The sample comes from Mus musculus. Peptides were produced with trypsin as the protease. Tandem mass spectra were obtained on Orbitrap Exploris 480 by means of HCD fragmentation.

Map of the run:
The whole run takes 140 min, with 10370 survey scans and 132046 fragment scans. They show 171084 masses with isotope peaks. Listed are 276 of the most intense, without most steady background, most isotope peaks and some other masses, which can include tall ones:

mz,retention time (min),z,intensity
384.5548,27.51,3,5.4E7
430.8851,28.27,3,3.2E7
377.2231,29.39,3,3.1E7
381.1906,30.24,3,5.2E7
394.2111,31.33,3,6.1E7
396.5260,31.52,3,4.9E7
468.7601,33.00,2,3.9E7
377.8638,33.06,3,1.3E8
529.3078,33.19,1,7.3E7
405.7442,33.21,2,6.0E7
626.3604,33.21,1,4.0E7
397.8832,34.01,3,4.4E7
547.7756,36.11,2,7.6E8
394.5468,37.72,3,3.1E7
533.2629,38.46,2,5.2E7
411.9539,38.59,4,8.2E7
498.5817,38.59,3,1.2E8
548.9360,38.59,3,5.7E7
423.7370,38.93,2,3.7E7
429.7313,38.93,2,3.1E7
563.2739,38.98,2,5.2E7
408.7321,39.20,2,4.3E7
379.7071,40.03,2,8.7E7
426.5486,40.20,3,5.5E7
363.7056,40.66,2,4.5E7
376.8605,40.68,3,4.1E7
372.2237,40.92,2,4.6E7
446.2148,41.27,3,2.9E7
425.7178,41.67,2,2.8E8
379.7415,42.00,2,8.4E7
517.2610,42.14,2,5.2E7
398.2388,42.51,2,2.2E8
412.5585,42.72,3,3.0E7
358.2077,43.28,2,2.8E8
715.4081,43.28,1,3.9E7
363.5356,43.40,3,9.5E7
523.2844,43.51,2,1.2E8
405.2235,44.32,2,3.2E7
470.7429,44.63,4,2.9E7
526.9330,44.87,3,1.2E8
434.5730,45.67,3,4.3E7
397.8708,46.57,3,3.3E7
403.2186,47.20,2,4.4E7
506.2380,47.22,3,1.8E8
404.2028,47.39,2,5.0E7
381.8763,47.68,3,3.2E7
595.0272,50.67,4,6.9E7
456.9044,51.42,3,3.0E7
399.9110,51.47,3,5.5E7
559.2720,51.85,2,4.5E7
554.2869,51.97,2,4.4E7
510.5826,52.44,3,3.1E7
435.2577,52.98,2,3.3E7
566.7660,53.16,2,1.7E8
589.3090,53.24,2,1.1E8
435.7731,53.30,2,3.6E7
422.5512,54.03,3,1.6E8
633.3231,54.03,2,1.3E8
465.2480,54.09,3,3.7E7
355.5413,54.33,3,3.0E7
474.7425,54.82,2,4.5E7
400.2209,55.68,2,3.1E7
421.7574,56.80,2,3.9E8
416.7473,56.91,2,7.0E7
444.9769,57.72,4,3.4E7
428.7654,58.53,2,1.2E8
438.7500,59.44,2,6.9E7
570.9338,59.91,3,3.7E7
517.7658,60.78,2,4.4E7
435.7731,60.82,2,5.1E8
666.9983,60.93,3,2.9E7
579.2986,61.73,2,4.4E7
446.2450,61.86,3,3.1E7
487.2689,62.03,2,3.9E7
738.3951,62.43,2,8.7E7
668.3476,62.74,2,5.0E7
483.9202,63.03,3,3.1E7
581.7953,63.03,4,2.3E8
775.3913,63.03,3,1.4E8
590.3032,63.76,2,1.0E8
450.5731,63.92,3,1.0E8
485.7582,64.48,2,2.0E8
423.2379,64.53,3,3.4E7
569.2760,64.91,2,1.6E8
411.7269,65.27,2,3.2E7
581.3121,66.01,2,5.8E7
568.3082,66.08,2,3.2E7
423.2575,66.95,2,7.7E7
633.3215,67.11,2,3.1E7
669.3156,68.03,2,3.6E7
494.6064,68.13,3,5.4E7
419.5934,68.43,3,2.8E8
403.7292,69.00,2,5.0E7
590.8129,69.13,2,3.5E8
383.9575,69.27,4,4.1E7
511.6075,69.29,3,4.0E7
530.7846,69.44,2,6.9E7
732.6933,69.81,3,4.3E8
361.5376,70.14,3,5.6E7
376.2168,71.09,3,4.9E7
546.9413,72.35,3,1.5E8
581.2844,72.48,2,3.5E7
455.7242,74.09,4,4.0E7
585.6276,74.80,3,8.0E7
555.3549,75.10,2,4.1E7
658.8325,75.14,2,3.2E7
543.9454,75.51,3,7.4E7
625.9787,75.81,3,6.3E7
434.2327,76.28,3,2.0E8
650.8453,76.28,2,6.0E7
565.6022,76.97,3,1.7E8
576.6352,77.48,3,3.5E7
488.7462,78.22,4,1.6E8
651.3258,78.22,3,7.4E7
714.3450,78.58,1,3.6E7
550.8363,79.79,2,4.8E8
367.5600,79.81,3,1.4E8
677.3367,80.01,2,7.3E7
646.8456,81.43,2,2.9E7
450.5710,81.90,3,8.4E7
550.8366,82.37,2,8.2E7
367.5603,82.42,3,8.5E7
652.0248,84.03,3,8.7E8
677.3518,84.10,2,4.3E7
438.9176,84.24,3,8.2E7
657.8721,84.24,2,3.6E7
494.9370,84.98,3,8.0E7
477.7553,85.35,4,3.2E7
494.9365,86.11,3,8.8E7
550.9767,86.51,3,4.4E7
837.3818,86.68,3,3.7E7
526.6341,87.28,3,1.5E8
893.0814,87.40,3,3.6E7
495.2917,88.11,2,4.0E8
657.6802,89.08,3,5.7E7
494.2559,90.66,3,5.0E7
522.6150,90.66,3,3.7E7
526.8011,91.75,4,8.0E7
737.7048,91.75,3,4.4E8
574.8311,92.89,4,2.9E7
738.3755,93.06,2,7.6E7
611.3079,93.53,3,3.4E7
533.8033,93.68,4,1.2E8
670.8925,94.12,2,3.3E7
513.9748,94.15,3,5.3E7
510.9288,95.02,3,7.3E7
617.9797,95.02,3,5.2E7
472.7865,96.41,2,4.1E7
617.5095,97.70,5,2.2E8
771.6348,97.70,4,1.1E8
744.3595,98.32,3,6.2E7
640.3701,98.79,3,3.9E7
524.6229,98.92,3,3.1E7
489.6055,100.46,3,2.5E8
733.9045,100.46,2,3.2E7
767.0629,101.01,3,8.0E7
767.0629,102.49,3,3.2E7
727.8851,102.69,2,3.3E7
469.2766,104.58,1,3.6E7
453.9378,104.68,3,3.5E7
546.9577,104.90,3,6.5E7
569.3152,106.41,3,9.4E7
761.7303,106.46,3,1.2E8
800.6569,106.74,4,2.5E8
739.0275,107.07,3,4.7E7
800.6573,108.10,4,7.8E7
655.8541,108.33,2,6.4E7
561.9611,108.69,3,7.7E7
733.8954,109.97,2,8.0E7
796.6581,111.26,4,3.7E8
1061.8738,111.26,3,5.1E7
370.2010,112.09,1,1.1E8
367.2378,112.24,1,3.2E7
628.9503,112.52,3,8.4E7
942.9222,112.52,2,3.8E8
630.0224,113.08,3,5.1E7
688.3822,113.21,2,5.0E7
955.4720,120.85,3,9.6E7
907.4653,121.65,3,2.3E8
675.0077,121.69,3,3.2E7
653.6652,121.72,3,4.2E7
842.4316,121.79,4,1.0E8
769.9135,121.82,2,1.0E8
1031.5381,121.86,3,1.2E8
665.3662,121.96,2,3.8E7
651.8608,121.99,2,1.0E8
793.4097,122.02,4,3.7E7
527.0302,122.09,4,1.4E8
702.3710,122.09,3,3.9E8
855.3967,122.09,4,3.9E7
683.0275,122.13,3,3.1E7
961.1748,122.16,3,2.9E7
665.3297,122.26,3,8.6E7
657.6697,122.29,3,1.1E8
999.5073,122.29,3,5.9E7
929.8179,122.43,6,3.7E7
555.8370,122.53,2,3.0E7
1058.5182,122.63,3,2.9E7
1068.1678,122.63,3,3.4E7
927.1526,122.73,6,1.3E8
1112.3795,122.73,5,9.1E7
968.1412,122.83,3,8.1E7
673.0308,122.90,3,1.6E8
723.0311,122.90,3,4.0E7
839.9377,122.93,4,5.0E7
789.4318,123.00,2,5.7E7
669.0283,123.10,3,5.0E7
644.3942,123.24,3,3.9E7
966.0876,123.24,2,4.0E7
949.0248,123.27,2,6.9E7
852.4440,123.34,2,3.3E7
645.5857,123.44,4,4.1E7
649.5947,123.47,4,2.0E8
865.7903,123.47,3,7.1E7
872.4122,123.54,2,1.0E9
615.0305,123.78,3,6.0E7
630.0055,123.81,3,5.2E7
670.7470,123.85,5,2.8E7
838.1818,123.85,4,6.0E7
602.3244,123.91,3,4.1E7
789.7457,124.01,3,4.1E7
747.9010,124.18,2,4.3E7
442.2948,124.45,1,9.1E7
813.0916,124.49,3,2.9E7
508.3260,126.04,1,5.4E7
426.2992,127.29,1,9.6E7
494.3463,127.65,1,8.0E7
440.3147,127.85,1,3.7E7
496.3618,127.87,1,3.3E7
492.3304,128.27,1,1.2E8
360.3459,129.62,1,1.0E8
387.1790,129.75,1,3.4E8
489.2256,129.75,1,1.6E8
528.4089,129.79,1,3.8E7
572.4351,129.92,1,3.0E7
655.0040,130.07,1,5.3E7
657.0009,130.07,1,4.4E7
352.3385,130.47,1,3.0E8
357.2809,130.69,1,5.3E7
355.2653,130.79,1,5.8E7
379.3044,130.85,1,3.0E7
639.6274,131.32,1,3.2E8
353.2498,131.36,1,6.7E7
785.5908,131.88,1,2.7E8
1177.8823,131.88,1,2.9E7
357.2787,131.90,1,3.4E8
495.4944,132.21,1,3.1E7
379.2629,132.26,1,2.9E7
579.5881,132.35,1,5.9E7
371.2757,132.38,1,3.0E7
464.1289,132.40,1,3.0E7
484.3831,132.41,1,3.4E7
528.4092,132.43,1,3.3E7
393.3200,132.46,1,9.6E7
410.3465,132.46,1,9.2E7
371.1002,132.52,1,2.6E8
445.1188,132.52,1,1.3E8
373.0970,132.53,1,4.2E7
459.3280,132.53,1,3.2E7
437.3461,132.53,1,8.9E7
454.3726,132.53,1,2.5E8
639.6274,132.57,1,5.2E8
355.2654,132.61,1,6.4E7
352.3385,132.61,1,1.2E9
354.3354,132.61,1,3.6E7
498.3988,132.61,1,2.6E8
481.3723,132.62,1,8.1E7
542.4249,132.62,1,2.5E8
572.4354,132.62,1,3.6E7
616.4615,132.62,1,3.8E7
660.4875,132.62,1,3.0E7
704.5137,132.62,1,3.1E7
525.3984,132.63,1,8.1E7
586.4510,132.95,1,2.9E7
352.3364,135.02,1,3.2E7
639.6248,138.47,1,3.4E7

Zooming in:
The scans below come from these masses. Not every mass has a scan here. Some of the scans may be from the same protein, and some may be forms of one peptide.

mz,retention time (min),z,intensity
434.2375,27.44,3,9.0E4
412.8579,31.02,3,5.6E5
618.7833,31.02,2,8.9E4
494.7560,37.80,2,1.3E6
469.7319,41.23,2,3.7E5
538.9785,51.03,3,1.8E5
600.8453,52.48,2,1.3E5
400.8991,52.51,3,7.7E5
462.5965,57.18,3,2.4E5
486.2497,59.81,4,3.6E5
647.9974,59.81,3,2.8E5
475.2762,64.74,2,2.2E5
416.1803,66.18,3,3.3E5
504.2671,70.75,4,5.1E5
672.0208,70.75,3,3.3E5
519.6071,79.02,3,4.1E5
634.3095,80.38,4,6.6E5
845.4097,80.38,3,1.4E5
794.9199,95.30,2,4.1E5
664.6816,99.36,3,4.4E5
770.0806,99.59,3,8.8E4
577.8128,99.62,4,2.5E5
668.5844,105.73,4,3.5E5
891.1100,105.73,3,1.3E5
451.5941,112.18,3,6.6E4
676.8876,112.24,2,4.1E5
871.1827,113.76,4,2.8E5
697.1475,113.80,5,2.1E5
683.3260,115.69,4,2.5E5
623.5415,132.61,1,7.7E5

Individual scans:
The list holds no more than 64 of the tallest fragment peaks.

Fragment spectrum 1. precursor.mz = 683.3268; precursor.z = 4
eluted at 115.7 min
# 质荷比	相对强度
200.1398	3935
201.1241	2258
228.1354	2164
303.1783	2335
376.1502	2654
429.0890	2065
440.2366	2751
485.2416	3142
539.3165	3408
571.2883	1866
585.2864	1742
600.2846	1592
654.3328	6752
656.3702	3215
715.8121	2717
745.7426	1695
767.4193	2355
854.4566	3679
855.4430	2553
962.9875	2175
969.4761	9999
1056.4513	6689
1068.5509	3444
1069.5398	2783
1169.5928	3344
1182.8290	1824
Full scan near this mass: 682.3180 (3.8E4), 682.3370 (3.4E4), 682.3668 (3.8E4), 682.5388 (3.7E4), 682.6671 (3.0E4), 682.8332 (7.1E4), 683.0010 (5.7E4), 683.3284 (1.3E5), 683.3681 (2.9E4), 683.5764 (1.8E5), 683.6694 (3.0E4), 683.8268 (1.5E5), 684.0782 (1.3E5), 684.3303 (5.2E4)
Top candidate: QVFDSLHMDPYDLTVDSLDVHAGR - highly likely, 90%
From: AMP deaminase 3 (Ampd3, O08739)
Labelled peaks:
969.4761  y9
654.3328  y6
1056.4513  b9-NH3
200.1398  a2
854.4566  y8
1068.5509  y10
1169.5928  y11
485.2416  y9++
440.2366  y4
715.8121  b12-H2O++
376.1502  DPY internal
767.4193  y7
303.1783  y3
201.1241  SL internal
228.1354  b2

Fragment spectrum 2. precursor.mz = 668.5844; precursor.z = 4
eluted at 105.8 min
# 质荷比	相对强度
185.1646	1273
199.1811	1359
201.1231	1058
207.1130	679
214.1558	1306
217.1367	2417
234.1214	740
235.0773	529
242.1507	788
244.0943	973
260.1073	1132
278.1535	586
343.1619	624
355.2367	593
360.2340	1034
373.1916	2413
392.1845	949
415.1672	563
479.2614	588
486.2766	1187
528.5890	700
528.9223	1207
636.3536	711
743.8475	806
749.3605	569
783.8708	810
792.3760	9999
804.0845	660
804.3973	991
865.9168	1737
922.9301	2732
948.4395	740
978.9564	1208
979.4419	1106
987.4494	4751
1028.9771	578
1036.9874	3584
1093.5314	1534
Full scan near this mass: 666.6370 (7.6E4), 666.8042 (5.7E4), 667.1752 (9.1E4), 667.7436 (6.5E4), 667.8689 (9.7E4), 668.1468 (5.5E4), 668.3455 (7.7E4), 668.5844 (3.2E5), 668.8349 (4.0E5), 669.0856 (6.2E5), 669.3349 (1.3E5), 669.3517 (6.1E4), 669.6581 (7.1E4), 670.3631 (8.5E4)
Top candidate: LMQLIVENFPSYRDEAEFEGKR - highly likely, 90%
From: Queuosine 5'-phosphate N-glycosylase/hydrolase (QNG1, G3X8U3)
Labelled peaks:
792.3760  y13++
987.4494  y16++
1036.9874  y17++
922.9301  y15++
217.1367  a2
373.1916  b3
865.9168  y14++
1093.5314  y18++
214.1558  QL-CO internal
978.9564  y16-NH3++
528.9223  y13+++ isotope
486.2766  b4
260.1073  MQ internal
360.2340  y3
244.0943  EN internal
783.8708  y13-NH3++
743.8475  y12++
242.1507  QL internal
948.4395  y8-NH3
636.3536  y5
528.5890  y13+++
343.1619  VEN internal
355.2367  QLI internal

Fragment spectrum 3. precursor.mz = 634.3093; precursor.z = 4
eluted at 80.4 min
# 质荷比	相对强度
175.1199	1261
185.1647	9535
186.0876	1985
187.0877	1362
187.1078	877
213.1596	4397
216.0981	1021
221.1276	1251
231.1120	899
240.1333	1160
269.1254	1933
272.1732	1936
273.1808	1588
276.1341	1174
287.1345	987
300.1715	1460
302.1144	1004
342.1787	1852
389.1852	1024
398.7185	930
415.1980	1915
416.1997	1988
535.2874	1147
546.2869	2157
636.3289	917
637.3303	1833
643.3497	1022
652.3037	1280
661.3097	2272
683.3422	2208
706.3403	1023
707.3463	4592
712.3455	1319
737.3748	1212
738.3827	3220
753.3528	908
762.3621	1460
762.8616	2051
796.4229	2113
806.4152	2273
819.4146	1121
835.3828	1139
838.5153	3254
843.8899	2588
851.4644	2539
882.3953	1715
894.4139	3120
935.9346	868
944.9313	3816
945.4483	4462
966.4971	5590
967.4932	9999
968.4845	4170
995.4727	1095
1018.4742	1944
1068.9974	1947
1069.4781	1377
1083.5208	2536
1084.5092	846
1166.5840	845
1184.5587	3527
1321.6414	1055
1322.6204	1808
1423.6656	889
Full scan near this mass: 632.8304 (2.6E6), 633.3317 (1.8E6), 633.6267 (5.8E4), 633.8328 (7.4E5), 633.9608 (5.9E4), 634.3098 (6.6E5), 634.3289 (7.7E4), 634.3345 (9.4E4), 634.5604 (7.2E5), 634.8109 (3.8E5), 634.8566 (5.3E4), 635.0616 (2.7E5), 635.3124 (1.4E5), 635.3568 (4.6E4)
Top candidate: IVANTFTTYTTHTDGDIHELER - almost certain, 99%
From: Nuclear transcription factor, X-box binding-like 1 (Nfxl1, E9Q8I7)
Labelled peaks:
185.1647  a2
213.1596  b2
968.4845  y8
944.9313  y16++
1184.5587  y10
894.4139  y15++
843.8899  y14++
1083.5208  y9
661.3097  y11++
683.3422  y5
546.2869  y4
796.4229  y6
762.8616  y13++ isotope
186.0876  AN internal
1068.9974  y18++
1018.4742  y17++
342.1787  y5++
762.3621  y13++
652.3037  y11-H2O++
175.1199  y1
835.3828  y14-NH3++
216.0981  NT internal
287.1345  y2-NH3
398.7185  y6++
753.3528  y13-H2O++
935.9346  y16-H2O++
Looks chimeric with: LWDLTTGTTTR (2+), giving b2 300.1715, b3 415.1980, y5 535.2874, y6 636.3289, y7 737.3748

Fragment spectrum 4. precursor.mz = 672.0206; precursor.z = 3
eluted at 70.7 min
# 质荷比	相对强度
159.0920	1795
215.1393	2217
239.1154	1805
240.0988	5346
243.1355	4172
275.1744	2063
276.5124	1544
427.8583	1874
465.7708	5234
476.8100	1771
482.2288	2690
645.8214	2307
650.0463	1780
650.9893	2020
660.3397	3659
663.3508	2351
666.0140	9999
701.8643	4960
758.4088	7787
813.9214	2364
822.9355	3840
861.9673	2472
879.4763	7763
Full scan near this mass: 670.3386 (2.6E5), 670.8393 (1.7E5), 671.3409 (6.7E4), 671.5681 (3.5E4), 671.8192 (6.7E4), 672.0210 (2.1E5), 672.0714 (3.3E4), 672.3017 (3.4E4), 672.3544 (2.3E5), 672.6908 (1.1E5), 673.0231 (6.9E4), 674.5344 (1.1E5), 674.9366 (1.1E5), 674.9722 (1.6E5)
Top candidate: QQLELLEDDKRELEQK - highly likely, 90%
From: Shootin-1 (Shtn1, Q8K2Q9)
Labelled peaks:
666.0140  precursor-H2O+++
758.4088  y12++
879.4763  y14++
240.0988  b2-NH3
465.7708  y7++
701.8643  y11++
243.1355  LE internal
822.9355  y13++
482.2288  b4-NH3
813.9214  y13-H2O++
215.1393  LE-CO internal
275.1744  y2
239.1154  b2-H2O

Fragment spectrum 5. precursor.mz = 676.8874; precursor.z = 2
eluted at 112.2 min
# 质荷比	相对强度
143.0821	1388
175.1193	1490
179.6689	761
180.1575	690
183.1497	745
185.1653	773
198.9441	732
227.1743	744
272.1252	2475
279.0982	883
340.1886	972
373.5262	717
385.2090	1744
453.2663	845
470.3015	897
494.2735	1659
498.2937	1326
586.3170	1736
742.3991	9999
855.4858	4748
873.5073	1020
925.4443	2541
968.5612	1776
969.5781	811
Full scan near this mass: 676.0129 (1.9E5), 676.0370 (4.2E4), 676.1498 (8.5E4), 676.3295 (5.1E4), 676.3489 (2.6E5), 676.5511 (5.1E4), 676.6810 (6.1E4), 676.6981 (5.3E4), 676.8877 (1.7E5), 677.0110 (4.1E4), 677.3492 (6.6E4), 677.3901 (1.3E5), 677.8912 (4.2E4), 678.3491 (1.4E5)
Top candidate: AAELLLPAAAAWR - almost certain, 99%
From: Queuosine 5'-phosphate N-glycosylase/hydrolase (QNG1, G3X8U3)
Labelled peaks:
742.3991  y7
855.4858  y8
272.1252  b3
968.5612  y9
385.2090  b4
175.1193  y1
143.0821  b2
498.2937  b5
470.3015  a5
227.1743  LL internal

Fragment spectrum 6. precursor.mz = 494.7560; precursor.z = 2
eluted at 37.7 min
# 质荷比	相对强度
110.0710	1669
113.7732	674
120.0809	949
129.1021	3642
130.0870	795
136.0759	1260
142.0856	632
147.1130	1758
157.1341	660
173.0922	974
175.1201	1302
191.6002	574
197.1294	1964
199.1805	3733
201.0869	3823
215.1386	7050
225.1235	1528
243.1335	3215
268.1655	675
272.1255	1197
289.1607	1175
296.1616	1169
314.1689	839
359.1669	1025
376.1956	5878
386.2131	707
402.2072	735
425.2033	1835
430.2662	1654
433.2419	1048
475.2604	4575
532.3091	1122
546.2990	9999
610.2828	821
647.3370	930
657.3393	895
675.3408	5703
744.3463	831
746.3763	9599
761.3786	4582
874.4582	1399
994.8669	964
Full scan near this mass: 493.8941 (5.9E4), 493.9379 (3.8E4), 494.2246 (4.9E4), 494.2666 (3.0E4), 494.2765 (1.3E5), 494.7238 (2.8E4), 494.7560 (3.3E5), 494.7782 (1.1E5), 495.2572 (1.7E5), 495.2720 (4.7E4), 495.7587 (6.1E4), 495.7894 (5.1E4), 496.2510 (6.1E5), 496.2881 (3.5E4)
Top candidate: ELAEAVSGGR - almost certain, 99%
From: SUMO-activating enzyme subunit 2 (Uba2, Q9Z1F9)
Labelled peaks:
546.2990  y6
746.3763  y8
215.1386  a2
376.1956  y4
675.3408  y7
475.2604  y5
201.0869  AE internal
243.1335  b2
425.2033  b4-H2O
225.1235  b2-H2O
175.1201  y1
272.1255  AEA internal
289.1607  y3
296.1616  b3-H2O
359.1669  y4-NH3
173.0922  AE-CO internal
657.3393  y7-H2O
314.1689  b3

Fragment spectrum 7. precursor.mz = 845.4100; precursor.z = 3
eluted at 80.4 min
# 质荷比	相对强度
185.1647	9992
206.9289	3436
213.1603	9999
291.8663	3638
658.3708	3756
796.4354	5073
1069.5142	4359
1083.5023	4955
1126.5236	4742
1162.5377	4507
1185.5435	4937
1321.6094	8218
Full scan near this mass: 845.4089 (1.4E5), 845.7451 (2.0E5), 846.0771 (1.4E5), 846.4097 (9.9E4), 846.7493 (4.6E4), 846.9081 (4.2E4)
The same neutral mass as scan 3, in a different charge state and at about the same time. Recurring here: that scan's b2, y6 and y9.
Top candidate: IVANTFTTYTTHTDGDIHELER - about even, 60%
From: Nuclear transcription factor, X-box binding-like 1 (Nfxl1, E9Q8I7), if the peptide is right
Labelled peaks:
213.1603  b2
185.1647  a2
1321.6094  y11
796.4354  y6
1083.5023  y9

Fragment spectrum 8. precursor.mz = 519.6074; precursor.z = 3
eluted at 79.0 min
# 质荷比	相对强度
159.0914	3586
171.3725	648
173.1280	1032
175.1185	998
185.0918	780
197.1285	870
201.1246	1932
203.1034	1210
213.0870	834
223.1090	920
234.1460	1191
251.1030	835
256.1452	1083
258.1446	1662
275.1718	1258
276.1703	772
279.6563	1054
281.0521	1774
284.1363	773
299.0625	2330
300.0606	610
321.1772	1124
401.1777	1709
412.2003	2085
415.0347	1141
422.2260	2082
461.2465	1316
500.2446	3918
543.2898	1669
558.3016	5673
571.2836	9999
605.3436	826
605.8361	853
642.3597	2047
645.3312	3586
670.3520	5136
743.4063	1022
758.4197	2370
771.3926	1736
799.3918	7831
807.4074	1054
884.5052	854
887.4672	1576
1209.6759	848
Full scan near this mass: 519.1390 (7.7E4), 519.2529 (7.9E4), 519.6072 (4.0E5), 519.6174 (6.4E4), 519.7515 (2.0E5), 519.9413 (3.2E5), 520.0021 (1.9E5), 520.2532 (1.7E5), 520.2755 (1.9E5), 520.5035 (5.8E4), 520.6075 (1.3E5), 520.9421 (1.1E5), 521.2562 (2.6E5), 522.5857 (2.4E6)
Top candidate: RDEVAVELSPWQK - almost certain, 99%
From: Nuclear transcription factor, X-box binding-like 1 (Nfxl1, E9Q8I7)
Labelled peaks:
571.2836  b5
799.3918  b7
558.3016  y4
670.3520  b6
500.2446  b4
159.0914  Imm-W
645.3312  y5
758.4197  y6
412.2003  PWQ internal
642.3597  a6
201.1246  LS internal
401.1777  b3
543.2898  a5
258.1446  y2-NH3
887.4672  y7
461.2465  y3
275.1718  y2
279.6563  y4++
173.1280  LS-CO internal
185.0918  SP internal

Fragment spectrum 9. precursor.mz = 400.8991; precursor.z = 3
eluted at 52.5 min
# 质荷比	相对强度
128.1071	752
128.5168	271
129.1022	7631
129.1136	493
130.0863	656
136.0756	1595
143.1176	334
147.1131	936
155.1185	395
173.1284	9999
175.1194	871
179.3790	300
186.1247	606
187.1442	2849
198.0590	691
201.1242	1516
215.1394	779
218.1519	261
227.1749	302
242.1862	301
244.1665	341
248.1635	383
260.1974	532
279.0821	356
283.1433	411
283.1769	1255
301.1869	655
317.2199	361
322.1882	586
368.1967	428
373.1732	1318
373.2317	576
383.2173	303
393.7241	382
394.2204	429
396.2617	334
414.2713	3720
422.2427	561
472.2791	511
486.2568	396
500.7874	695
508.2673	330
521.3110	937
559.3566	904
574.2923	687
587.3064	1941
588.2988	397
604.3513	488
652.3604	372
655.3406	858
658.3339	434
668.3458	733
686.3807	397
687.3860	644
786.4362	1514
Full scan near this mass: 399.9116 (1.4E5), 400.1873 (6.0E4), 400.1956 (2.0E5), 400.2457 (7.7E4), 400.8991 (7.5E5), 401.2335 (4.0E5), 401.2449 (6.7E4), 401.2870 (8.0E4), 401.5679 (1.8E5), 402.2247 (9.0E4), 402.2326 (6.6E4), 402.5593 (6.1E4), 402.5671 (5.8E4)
Top candidate: TVTLKEDPGKI - almost certain, 99%
From: Glutamine--tRNA ligase (Qars1, Q8BML9)
Labelled peaks:
173.1284  a2
414.2713  y4
201.1242  b2
786.4362  y7
373.1732  KED internal
283.1769  PGK internal
500.7874  y9++
260.1974  y2
472.2791  TLKE internal
658.3339  y6
394.2204  b7++
486.2568  LKED internal
393.7241  y7++
317.2199  y3
396.2617  y4-H2O
242.1862  y2-H2O

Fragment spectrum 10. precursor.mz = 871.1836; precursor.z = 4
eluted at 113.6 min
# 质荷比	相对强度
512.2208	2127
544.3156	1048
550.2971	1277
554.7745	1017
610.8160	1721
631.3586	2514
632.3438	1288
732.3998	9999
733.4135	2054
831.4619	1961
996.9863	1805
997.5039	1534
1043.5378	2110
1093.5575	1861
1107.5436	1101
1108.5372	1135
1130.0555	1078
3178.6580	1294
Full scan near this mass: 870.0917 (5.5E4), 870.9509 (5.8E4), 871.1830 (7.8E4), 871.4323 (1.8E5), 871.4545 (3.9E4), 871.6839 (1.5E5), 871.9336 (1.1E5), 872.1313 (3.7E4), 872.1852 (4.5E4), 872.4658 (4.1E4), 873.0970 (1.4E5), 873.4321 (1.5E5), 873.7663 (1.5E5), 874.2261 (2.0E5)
Top candidate: VHLAEKGDGAELIWDKDDPPAMDFVTSAANLR - highly likely, 90%
From: SUMO-activating enzyme subunit 2 (Uba2, Q9Z1F9)
Labelled peaks:
732.3998  y7
631.3586  y6
831.4619  y8
1093.5575  y10
996.9863  b18++
610.8160  b12++
550.2971  b5
1108.5372  b11 isotope
1107.5436  b11
544.3156  y5

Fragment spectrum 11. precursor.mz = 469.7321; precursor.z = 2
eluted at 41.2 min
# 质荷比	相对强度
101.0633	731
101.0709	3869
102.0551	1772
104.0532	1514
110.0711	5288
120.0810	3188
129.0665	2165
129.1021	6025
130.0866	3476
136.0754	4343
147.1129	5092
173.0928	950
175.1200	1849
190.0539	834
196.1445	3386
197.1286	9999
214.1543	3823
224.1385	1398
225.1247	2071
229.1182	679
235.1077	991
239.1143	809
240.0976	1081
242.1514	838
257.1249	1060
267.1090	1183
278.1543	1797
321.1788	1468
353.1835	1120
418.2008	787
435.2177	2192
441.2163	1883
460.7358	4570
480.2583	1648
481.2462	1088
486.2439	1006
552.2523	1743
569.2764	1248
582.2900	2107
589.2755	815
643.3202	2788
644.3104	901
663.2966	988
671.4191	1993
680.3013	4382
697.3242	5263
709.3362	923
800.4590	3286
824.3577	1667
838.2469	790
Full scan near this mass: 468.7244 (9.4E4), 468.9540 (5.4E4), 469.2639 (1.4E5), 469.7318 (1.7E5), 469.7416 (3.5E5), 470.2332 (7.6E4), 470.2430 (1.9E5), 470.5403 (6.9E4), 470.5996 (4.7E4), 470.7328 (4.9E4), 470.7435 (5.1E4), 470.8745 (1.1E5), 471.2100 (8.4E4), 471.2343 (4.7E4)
Top candidate: QLDFNSSK - almost certain, 99%
From: Coatomer subunit alpha (Copa, Q8CIE6)
Labelled peaks:
129.1021  y1-H2O
697.3242  y6
147.1129  y1
460.7358  precursor-H2O++
680.3013  y6-NH3
101.0709  a1
214.1543  a2
130.0866  y1-NH3
120.0810  Imm-F
435.2177  y4
582.2900  y5
225.1247  b2-NH3
321.1788  y3
224.1385  b2-H2O
486.2439  b4-H2O
242.1514  b2
418.2008  y4-NH3

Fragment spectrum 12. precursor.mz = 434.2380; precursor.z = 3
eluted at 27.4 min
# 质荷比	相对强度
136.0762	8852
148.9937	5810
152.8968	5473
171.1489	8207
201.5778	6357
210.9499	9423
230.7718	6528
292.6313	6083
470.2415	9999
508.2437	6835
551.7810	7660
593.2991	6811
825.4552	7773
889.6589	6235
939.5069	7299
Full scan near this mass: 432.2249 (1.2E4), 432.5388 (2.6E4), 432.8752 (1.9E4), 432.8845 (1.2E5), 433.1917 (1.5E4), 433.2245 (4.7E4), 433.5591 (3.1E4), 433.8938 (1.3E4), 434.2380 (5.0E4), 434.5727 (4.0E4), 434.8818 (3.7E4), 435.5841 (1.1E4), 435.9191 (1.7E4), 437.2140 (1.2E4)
Top candidate: VVYNGGIKGHEK - highly likely, 90%
From: Arsenite methyltransferase (As3mt, Q91WU5)
Labelled peaks:
470.2415  y4
136.0762  Imm-Y
171.1489  a2
825.4552  y8
551.7810  y10++
939.5069  y9

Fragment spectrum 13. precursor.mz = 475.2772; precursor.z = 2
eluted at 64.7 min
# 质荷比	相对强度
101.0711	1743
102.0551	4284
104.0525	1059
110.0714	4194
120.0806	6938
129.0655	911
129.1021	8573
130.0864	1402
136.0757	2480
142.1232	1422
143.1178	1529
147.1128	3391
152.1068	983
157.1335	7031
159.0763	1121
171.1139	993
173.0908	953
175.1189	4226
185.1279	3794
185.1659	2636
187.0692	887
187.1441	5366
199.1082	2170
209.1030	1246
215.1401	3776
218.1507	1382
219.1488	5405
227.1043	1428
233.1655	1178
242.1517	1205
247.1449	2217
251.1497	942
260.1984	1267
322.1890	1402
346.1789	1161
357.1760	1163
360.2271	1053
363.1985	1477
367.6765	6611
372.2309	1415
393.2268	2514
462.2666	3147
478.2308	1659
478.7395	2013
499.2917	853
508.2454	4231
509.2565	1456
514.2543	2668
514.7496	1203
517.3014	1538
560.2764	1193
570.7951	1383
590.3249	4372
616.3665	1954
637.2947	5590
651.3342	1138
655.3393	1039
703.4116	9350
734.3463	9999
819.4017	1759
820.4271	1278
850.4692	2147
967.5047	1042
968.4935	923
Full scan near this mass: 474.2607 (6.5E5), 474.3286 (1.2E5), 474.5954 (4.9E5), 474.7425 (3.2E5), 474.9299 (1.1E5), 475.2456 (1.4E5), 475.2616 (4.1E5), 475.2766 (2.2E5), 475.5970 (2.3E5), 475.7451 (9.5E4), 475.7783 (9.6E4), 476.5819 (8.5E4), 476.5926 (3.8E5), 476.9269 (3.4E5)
Top candidate: VFLQVTSR - almost certain, 99%
From: Tubulin-specific chaperone C (Tbcc, Q8VCN9)
Labelled peaks:
703.4116  y6
120.0806  Imm-F
219.1488  a2
590.3249  y5
175.1189  y1
462.2666  y4
247.1449  b2
850.4692  y7
101.0711  Imm-Q
363.1985  y3
360.2271  b3

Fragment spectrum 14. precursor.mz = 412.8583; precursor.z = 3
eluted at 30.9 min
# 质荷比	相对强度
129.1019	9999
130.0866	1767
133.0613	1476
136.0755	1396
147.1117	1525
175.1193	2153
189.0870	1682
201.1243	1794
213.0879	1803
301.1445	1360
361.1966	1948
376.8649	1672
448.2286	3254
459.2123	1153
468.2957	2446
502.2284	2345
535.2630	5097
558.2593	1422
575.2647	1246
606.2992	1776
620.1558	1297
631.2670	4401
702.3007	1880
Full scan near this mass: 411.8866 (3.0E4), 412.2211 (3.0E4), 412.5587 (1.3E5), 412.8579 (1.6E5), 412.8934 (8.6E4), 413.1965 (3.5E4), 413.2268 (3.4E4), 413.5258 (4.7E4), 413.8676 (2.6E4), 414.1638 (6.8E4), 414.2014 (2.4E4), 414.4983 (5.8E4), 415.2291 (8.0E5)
Top candidate: SEREEASSWR - almost certain, 99%
From: Eukaryotic translation initiation factor 3 subunit A (Eif3a, P23116)
Labelled peaks:
535.2630  y4
631.2670  b5
448.2286  y3
502.2284  b4
175.1193  y1
361.1966  y2
702.3007  b6
606.2992  y5
189.0870  a2
575.2647  y9++

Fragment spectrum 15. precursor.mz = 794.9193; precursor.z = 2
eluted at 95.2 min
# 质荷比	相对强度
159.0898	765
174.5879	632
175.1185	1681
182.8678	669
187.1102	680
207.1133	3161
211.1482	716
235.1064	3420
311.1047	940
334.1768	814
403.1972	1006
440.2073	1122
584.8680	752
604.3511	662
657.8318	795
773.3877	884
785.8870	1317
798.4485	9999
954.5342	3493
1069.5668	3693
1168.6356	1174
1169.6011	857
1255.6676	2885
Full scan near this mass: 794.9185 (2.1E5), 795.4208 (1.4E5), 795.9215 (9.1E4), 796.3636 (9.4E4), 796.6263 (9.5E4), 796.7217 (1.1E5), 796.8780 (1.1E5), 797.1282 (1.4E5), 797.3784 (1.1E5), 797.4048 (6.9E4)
Top candidate: AYVSVDGVPQGILDR - almost certain, 99%
From: Beta-galactosidase (Glb1, P23780)
Labelled peaks:
798.4485  y7
1069.5668  y10
954.5342  y9
235.1064  b2
207.1133  a2
1255.6676  y12
175.1185  y1
1168.6356  y11
403.1972  b4-H2O
773.3877  b8-H2O
334.1768  b3
187.1102  VS internal

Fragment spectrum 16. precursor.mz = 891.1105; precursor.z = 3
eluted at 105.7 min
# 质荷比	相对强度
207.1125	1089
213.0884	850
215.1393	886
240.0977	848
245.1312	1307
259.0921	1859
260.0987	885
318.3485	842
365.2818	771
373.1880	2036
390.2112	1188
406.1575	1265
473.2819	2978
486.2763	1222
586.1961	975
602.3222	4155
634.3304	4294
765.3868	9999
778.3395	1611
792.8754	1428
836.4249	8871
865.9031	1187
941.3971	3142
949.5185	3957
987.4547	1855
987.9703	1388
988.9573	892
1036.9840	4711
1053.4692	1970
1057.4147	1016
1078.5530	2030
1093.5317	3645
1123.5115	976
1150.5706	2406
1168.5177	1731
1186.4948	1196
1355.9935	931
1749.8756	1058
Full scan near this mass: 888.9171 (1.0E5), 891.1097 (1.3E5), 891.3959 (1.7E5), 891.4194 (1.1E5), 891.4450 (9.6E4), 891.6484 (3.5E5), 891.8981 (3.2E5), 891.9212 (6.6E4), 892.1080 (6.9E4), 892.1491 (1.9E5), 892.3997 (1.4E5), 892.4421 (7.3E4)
Same neutral mass as scan 2, in a different charge state and at about the same time. Shared peaks include scan 2's b3, b4, y14++, y16++, y17++ and y18++.
Top candidate: LMQLIVENFPSYRDEAEFEGKR - highly likely, 90%
From: Queuosine 5'-phosphate N-glycosylase/hydrolase (QNG1, G3X8U3)
Labelled peaks:
765.3868  y6
836.4249  y7
1036.9840  y17++
1093.5317  y18++
373.1880  b3
987.4547  y16++
245.1312  b2
406.1575  EFE internal
486.2763  b4
865.9031  y14++

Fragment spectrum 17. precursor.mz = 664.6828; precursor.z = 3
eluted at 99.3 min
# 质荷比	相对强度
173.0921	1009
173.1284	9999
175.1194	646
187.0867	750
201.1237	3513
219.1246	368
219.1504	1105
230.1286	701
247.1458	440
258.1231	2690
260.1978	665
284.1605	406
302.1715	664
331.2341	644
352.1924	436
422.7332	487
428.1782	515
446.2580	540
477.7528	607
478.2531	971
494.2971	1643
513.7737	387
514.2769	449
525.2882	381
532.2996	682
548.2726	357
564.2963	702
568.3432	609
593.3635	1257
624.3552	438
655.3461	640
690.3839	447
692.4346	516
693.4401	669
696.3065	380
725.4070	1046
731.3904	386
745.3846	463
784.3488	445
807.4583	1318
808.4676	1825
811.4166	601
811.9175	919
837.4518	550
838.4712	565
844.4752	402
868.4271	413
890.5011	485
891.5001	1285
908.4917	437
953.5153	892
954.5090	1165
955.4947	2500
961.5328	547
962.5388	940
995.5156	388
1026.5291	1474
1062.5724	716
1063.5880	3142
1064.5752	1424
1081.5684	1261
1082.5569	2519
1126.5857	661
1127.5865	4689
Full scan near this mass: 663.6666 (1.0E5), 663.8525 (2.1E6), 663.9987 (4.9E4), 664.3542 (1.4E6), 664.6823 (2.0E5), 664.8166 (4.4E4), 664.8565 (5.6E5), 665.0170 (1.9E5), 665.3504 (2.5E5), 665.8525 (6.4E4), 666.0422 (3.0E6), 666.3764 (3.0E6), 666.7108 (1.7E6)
Top candidate: AWIPSENIQDITVNVHR - highly likely, 90%
From: Zinc finger MYND domain-containing protein 11 (Zmynd11, Q8R5C8)
Labelled peaks:
258.1231  b2
1081.5684  y9
725.4070  y6
811.9175  y14++ isotope
953.5153  y8
230.1286  a2
175.1194  y1
811.4166  y14++
624.3552  y5
525.2882  y4
Looks chimeric with: TVTAM(+15.99)DVVYALK (2+), giving b2 201.1237, y2 260.1978, b3 302.1715, y3 331.2341, y4 494.2971, y5 593.3635, y6 692.4346, y7 807.4583, y10 1126.5857

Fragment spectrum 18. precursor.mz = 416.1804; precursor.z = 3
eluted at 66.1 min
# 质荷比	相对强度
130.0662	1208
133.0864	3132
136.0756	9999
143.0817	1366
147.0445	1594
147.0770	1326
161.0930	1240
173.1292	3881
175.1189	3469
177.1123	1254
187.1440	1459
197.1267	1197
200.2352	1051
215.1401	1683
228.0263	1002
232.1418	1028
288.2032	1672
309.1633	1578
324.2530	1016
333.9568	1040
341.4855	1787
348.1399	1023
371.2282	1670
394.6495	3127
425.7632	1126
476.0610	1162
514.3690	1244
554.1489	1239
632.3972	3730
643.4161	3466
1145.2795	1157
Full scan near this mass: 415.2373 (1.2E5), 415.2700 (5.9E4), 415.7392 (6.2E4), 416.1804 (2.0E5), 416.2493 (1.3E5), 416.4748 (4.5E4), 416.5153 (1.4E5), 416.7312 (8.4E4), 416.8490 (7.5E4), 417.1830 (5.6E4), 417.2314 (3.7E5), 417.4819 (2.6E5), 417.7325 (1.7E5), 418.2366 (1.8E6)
Top candidate: no reliable match

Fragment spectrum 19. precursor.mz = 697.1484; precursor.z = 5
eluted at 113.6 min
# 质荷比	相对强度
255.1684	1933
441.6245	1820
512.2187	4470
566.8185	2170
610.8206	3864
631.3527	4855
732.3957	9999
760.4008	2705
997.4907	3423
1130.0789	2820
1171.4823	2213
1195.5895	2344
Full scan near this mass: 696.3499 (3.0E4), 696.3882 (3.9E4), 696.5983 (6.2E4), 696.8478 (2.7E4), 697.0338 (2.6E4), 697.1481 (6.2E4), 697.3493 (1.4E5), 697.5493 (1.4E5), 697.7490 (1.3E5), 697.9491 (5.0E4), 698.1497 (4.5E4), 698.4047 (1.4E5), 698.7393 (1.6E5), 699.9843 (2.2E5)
Same neutral mass as scan 10, at another charge and at about the same time. Recurring here: scan 10's b12++, y6 and y7.
Top candidate: VHLAEKGDGAELIWDKDDPPAMDFVTSAANLR - about even, 60%
From: SUMO-activating enzyme subunit 2 (Uba2, Q9Z1F9), if the peptide is right
Labelled peaks:
732.3957  y7
631.3527  y6
512.2187  PPAMD internal
610.8206  b12++
760.4008  b14++

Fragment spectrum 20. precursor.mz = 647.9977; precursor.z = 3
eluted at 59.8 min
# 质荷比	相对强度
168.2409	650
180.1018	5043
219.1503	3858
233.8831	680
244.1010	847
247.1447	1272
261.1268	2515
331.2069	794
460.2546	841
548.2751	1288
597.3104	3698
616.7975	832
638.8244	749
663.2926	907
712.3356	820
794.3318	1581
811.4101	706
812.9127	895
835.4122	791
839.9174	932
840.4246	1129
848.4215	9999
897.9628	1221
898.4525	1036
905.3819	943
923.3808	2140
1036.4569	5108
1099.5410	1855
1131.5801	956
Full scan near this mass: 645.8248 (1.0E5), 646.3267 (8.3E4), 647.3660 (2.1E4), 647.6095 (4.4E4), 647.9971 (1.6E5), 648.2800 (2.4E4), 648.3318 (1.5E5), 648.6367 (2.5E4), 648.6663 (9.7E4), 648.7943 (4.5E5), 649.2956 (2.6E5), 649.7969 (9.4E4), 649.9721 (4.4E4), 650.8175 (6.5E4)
Top candidate: FVAENSRDVLVDHEGVR - almost certain, 99%
From: Queuosine 5'-phosphate N-glycosylase/hydrolase (QNG1, G3X8U3)
Labelled peaks:
848.4215  y15++
219.1503  a2
597.3104  y5
247.1447  b2
897.9628  y16++
840.4246  y15-NH3++ isotope
1131.5801  b10
839.9174  y15-NH3++
812.9127  y14++
460.2546  y4
712.3356  y6
331.2069  y3
811.4101  y7
Looks chimeric with: LM(+15.99)IEMDGTENK (2+), giving b2 261.1268, y6 663.2926, y7 794.3318, y8 923.3808, y9 1036.4569

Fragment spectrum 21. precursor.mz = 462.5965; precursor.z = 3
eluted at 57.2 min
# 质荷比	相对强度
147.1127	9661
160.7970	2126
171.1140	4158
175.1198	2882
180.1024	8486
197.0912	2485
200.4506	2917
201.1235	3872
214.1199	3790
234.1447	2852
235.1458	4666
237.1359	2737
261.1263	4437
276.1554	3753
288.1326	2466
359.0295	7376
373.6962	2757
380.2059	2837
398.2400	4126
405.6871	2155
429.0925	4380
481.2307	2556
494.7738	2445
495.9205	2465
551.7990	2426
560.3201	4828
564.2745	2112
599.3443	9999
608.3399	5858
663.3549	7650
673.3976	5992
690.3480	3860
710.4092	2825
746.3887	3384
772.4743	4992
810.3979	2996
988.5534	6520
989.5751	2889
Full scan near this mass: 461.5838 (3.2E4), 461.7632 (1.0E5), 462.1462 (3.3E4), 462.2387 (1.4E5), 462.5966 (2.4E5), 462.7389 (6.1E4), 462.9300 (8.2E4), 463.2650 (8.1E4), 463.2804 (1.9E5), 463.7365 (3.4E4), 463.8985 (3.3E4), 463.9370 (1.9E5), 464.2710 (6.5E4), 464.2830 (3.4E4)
Top candidate: AVLNSEVLEQRK - almost certain, 99%
From: Shootin-1 (Shtn1, Q8K2Q9)
Labelled peaks:
599.3443  y10-H2O++
147.1127  y1
988.5534  y8
673.3976  y5
608.3399  y10++
772.4743  y6
560.3201  y4
171.1140  b2
398.2400  b4
494.7738  y8++
551.7990  y9++

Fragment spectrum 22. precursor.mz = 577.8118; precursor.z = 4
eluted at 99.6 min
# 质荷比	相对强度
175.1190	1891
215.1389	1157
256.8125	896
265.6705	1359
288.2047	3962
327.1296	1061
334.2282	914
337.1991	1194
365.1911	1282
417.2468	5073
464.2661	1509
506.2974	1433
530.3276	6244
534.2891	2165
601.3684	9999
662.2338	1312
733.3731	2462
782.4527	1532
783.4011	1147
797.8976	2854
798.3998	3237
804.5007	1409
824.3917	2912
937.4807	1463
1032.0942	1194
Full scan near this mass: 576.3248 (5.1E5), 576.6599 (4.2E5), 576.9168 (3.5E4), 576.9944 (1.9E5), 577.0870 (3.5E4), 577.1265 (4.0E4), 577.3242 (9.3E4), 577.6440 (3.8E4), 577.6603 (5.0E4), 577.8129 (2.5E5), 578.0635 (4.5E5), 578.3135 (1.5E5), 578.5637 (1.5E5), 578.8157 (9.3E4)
Top candidate: GIGHVIKVPDNYGDEIAIELR - almost certain, 99%
From: Regulator of nonsense transcripts 1 (Upf1, Q9EPU0)
Labelled peaks:
601.3684  y5
530.3276  y4
417.2468  y3
288.2047  y2
798.3998  b15++ isotope
797.8976  b15++
733.3731  b14++
175.1190  y1
464.2661  b5
937.4807  b18-H2O++
804.5007  b8
265.6705  y4++
365.1911  b4
337.1991  a4
327.1296  PDN internal

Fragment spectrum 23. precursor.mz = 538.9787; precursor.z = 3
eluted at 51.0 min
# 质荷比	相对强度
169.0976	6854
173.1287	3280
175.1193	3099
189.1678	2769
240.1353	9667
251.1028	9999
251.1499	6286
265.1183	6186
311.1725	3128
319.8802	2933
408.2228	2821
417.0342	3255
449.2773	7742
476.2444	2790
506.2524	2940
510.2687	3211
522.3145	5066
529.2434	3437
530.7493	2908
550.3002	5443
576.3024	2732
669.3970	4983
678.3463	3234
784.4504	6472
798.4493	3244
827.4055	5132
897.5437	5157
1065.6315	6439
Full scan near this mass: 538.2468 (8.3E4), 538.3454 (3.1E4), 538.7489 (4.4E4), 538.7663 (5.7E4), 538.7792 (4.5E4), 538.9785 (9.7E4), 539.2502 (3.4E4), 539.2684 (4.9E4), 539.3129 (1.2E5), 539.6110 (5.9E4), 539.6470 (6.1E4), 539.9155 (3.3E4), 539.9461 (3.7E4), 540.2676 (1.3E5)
Top candidate: APAAPAAPAPVEKTPVK - highly likely, 90%
From: Histone H1.3 (H1-3, P43277)
Labelled peaks:
240.1353  b3
449.2773  y8++
169.0976  b2
1065.6315  y10
550.3002  b7
897.5437  y8
311.1725  b4
408.2228  b5

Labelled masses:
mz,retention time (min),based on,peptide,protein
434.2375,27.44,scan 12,VVYNGGIKGHEK,As3mt
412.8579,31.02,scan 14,SEREEASSWR,Eif3a
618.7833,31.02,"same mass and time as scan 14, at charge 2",SEREEASSWR,Eif3a
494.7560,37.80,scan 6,ELAEAVSGGR,Uba2
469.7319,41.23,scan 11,QLDFNSSK,Copa
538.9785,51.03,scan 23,APAAPAAPAPVEKTPVK,H1-3
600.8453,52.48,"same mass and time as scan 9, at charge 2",TVTLKEDPGKI,Qars1
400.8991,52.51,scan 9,TVTLKEDPGKI,Qars1
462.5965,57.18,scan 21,AVLNSEVLEQRK,Shtn1
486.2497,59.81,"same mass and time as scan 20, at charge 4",FVAENSRDVLVDHEGVR,QNG1
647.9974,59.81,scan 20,FVAENSRDVLVDHEGVR,QNG1
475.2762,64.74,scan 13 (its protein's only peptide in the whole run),VFLQVTSR,Tbcc (rests on one peptide)
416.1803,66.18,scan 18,unassigned,-
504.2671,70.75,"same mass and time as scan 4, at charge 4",QQLELLEDDKRELEQK,Shtn1
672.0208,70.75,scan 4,QQLELLEDDKRELEQK,Shtn1
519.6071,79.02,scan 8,RDEVAVELSPWQK,Nfxl1
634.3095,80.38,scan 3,IVANTFTTYTTHTDGDIHELER,Nfxl1
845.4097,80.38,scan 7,IVANTFTTYTTHTDGDIHELER (uncertain),"Nfxl1, if the peptide is right"
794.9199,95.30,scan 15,AYVSVDGVPQGILDR,Glb1
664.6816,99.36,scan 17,AWIPSENIQDITVNVHR,Zmynd11
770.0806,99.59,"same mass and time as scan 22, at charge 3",GIGHVIKVPDNYGDEIAIELR,Upf1
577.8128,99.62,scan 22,GIGHVIKVPDNYGDEIAIELR,Upf1
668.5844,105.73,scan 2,LMQLIVENFPSYRDEAEFEGKR,QNG1
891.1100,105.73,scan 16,LMQLIVENFPSYRDEAEFEGKR,QNG1
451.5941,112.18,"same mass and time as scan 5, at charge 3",AAELLLPAAAAWR,QNG1
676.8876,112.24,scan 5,AAELLLPAAAAWR,QNG1
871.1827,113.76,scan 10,VHLAEKGDGAELIWDKDDPPAMDFVTSAANLR,Uba2
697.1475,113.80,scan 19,VHLAEKGDGAELIWDKDDPPAMDFVTSAANLR (uncertain),"Uba2, if the peptide is right"
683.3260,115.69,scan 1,QVFDSLHMDPYDLTVDSLDVHAGR,Ampd3
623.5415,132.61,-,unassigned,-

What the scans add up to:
- Scans 2, 5, 16 and 20: 3 peptides of Queuosine 5'-phosphate N-glycosylase/hydrolase (QNG1, G3X8U3). These scans cover residues 13-29, 31-43 and 179-200 of its 338 residues.
- Scans 3 and 8: 2 peptides of Nuclear transcription factor, X-box binding-like 1 (Nfxl1, E9Q8I7). These scans cover residues 130-151 and 881-893 of its 918 residues. Scan 7 may belong here too.
- Scans 4 and 21: 2 peptides of Shootin-1 (Shtn1, Q8K2Q9). These scans cover residues 187-198 and 308-323 of its 631 residues.
- Scans 6 and 10: 2 peptides of SUMO-activating enzyme subunit 2 (Uba2, Q9Z1F9). These scans cover residues 10-19 and 329-360 of its 638 residues. Scan 19 may belong here too.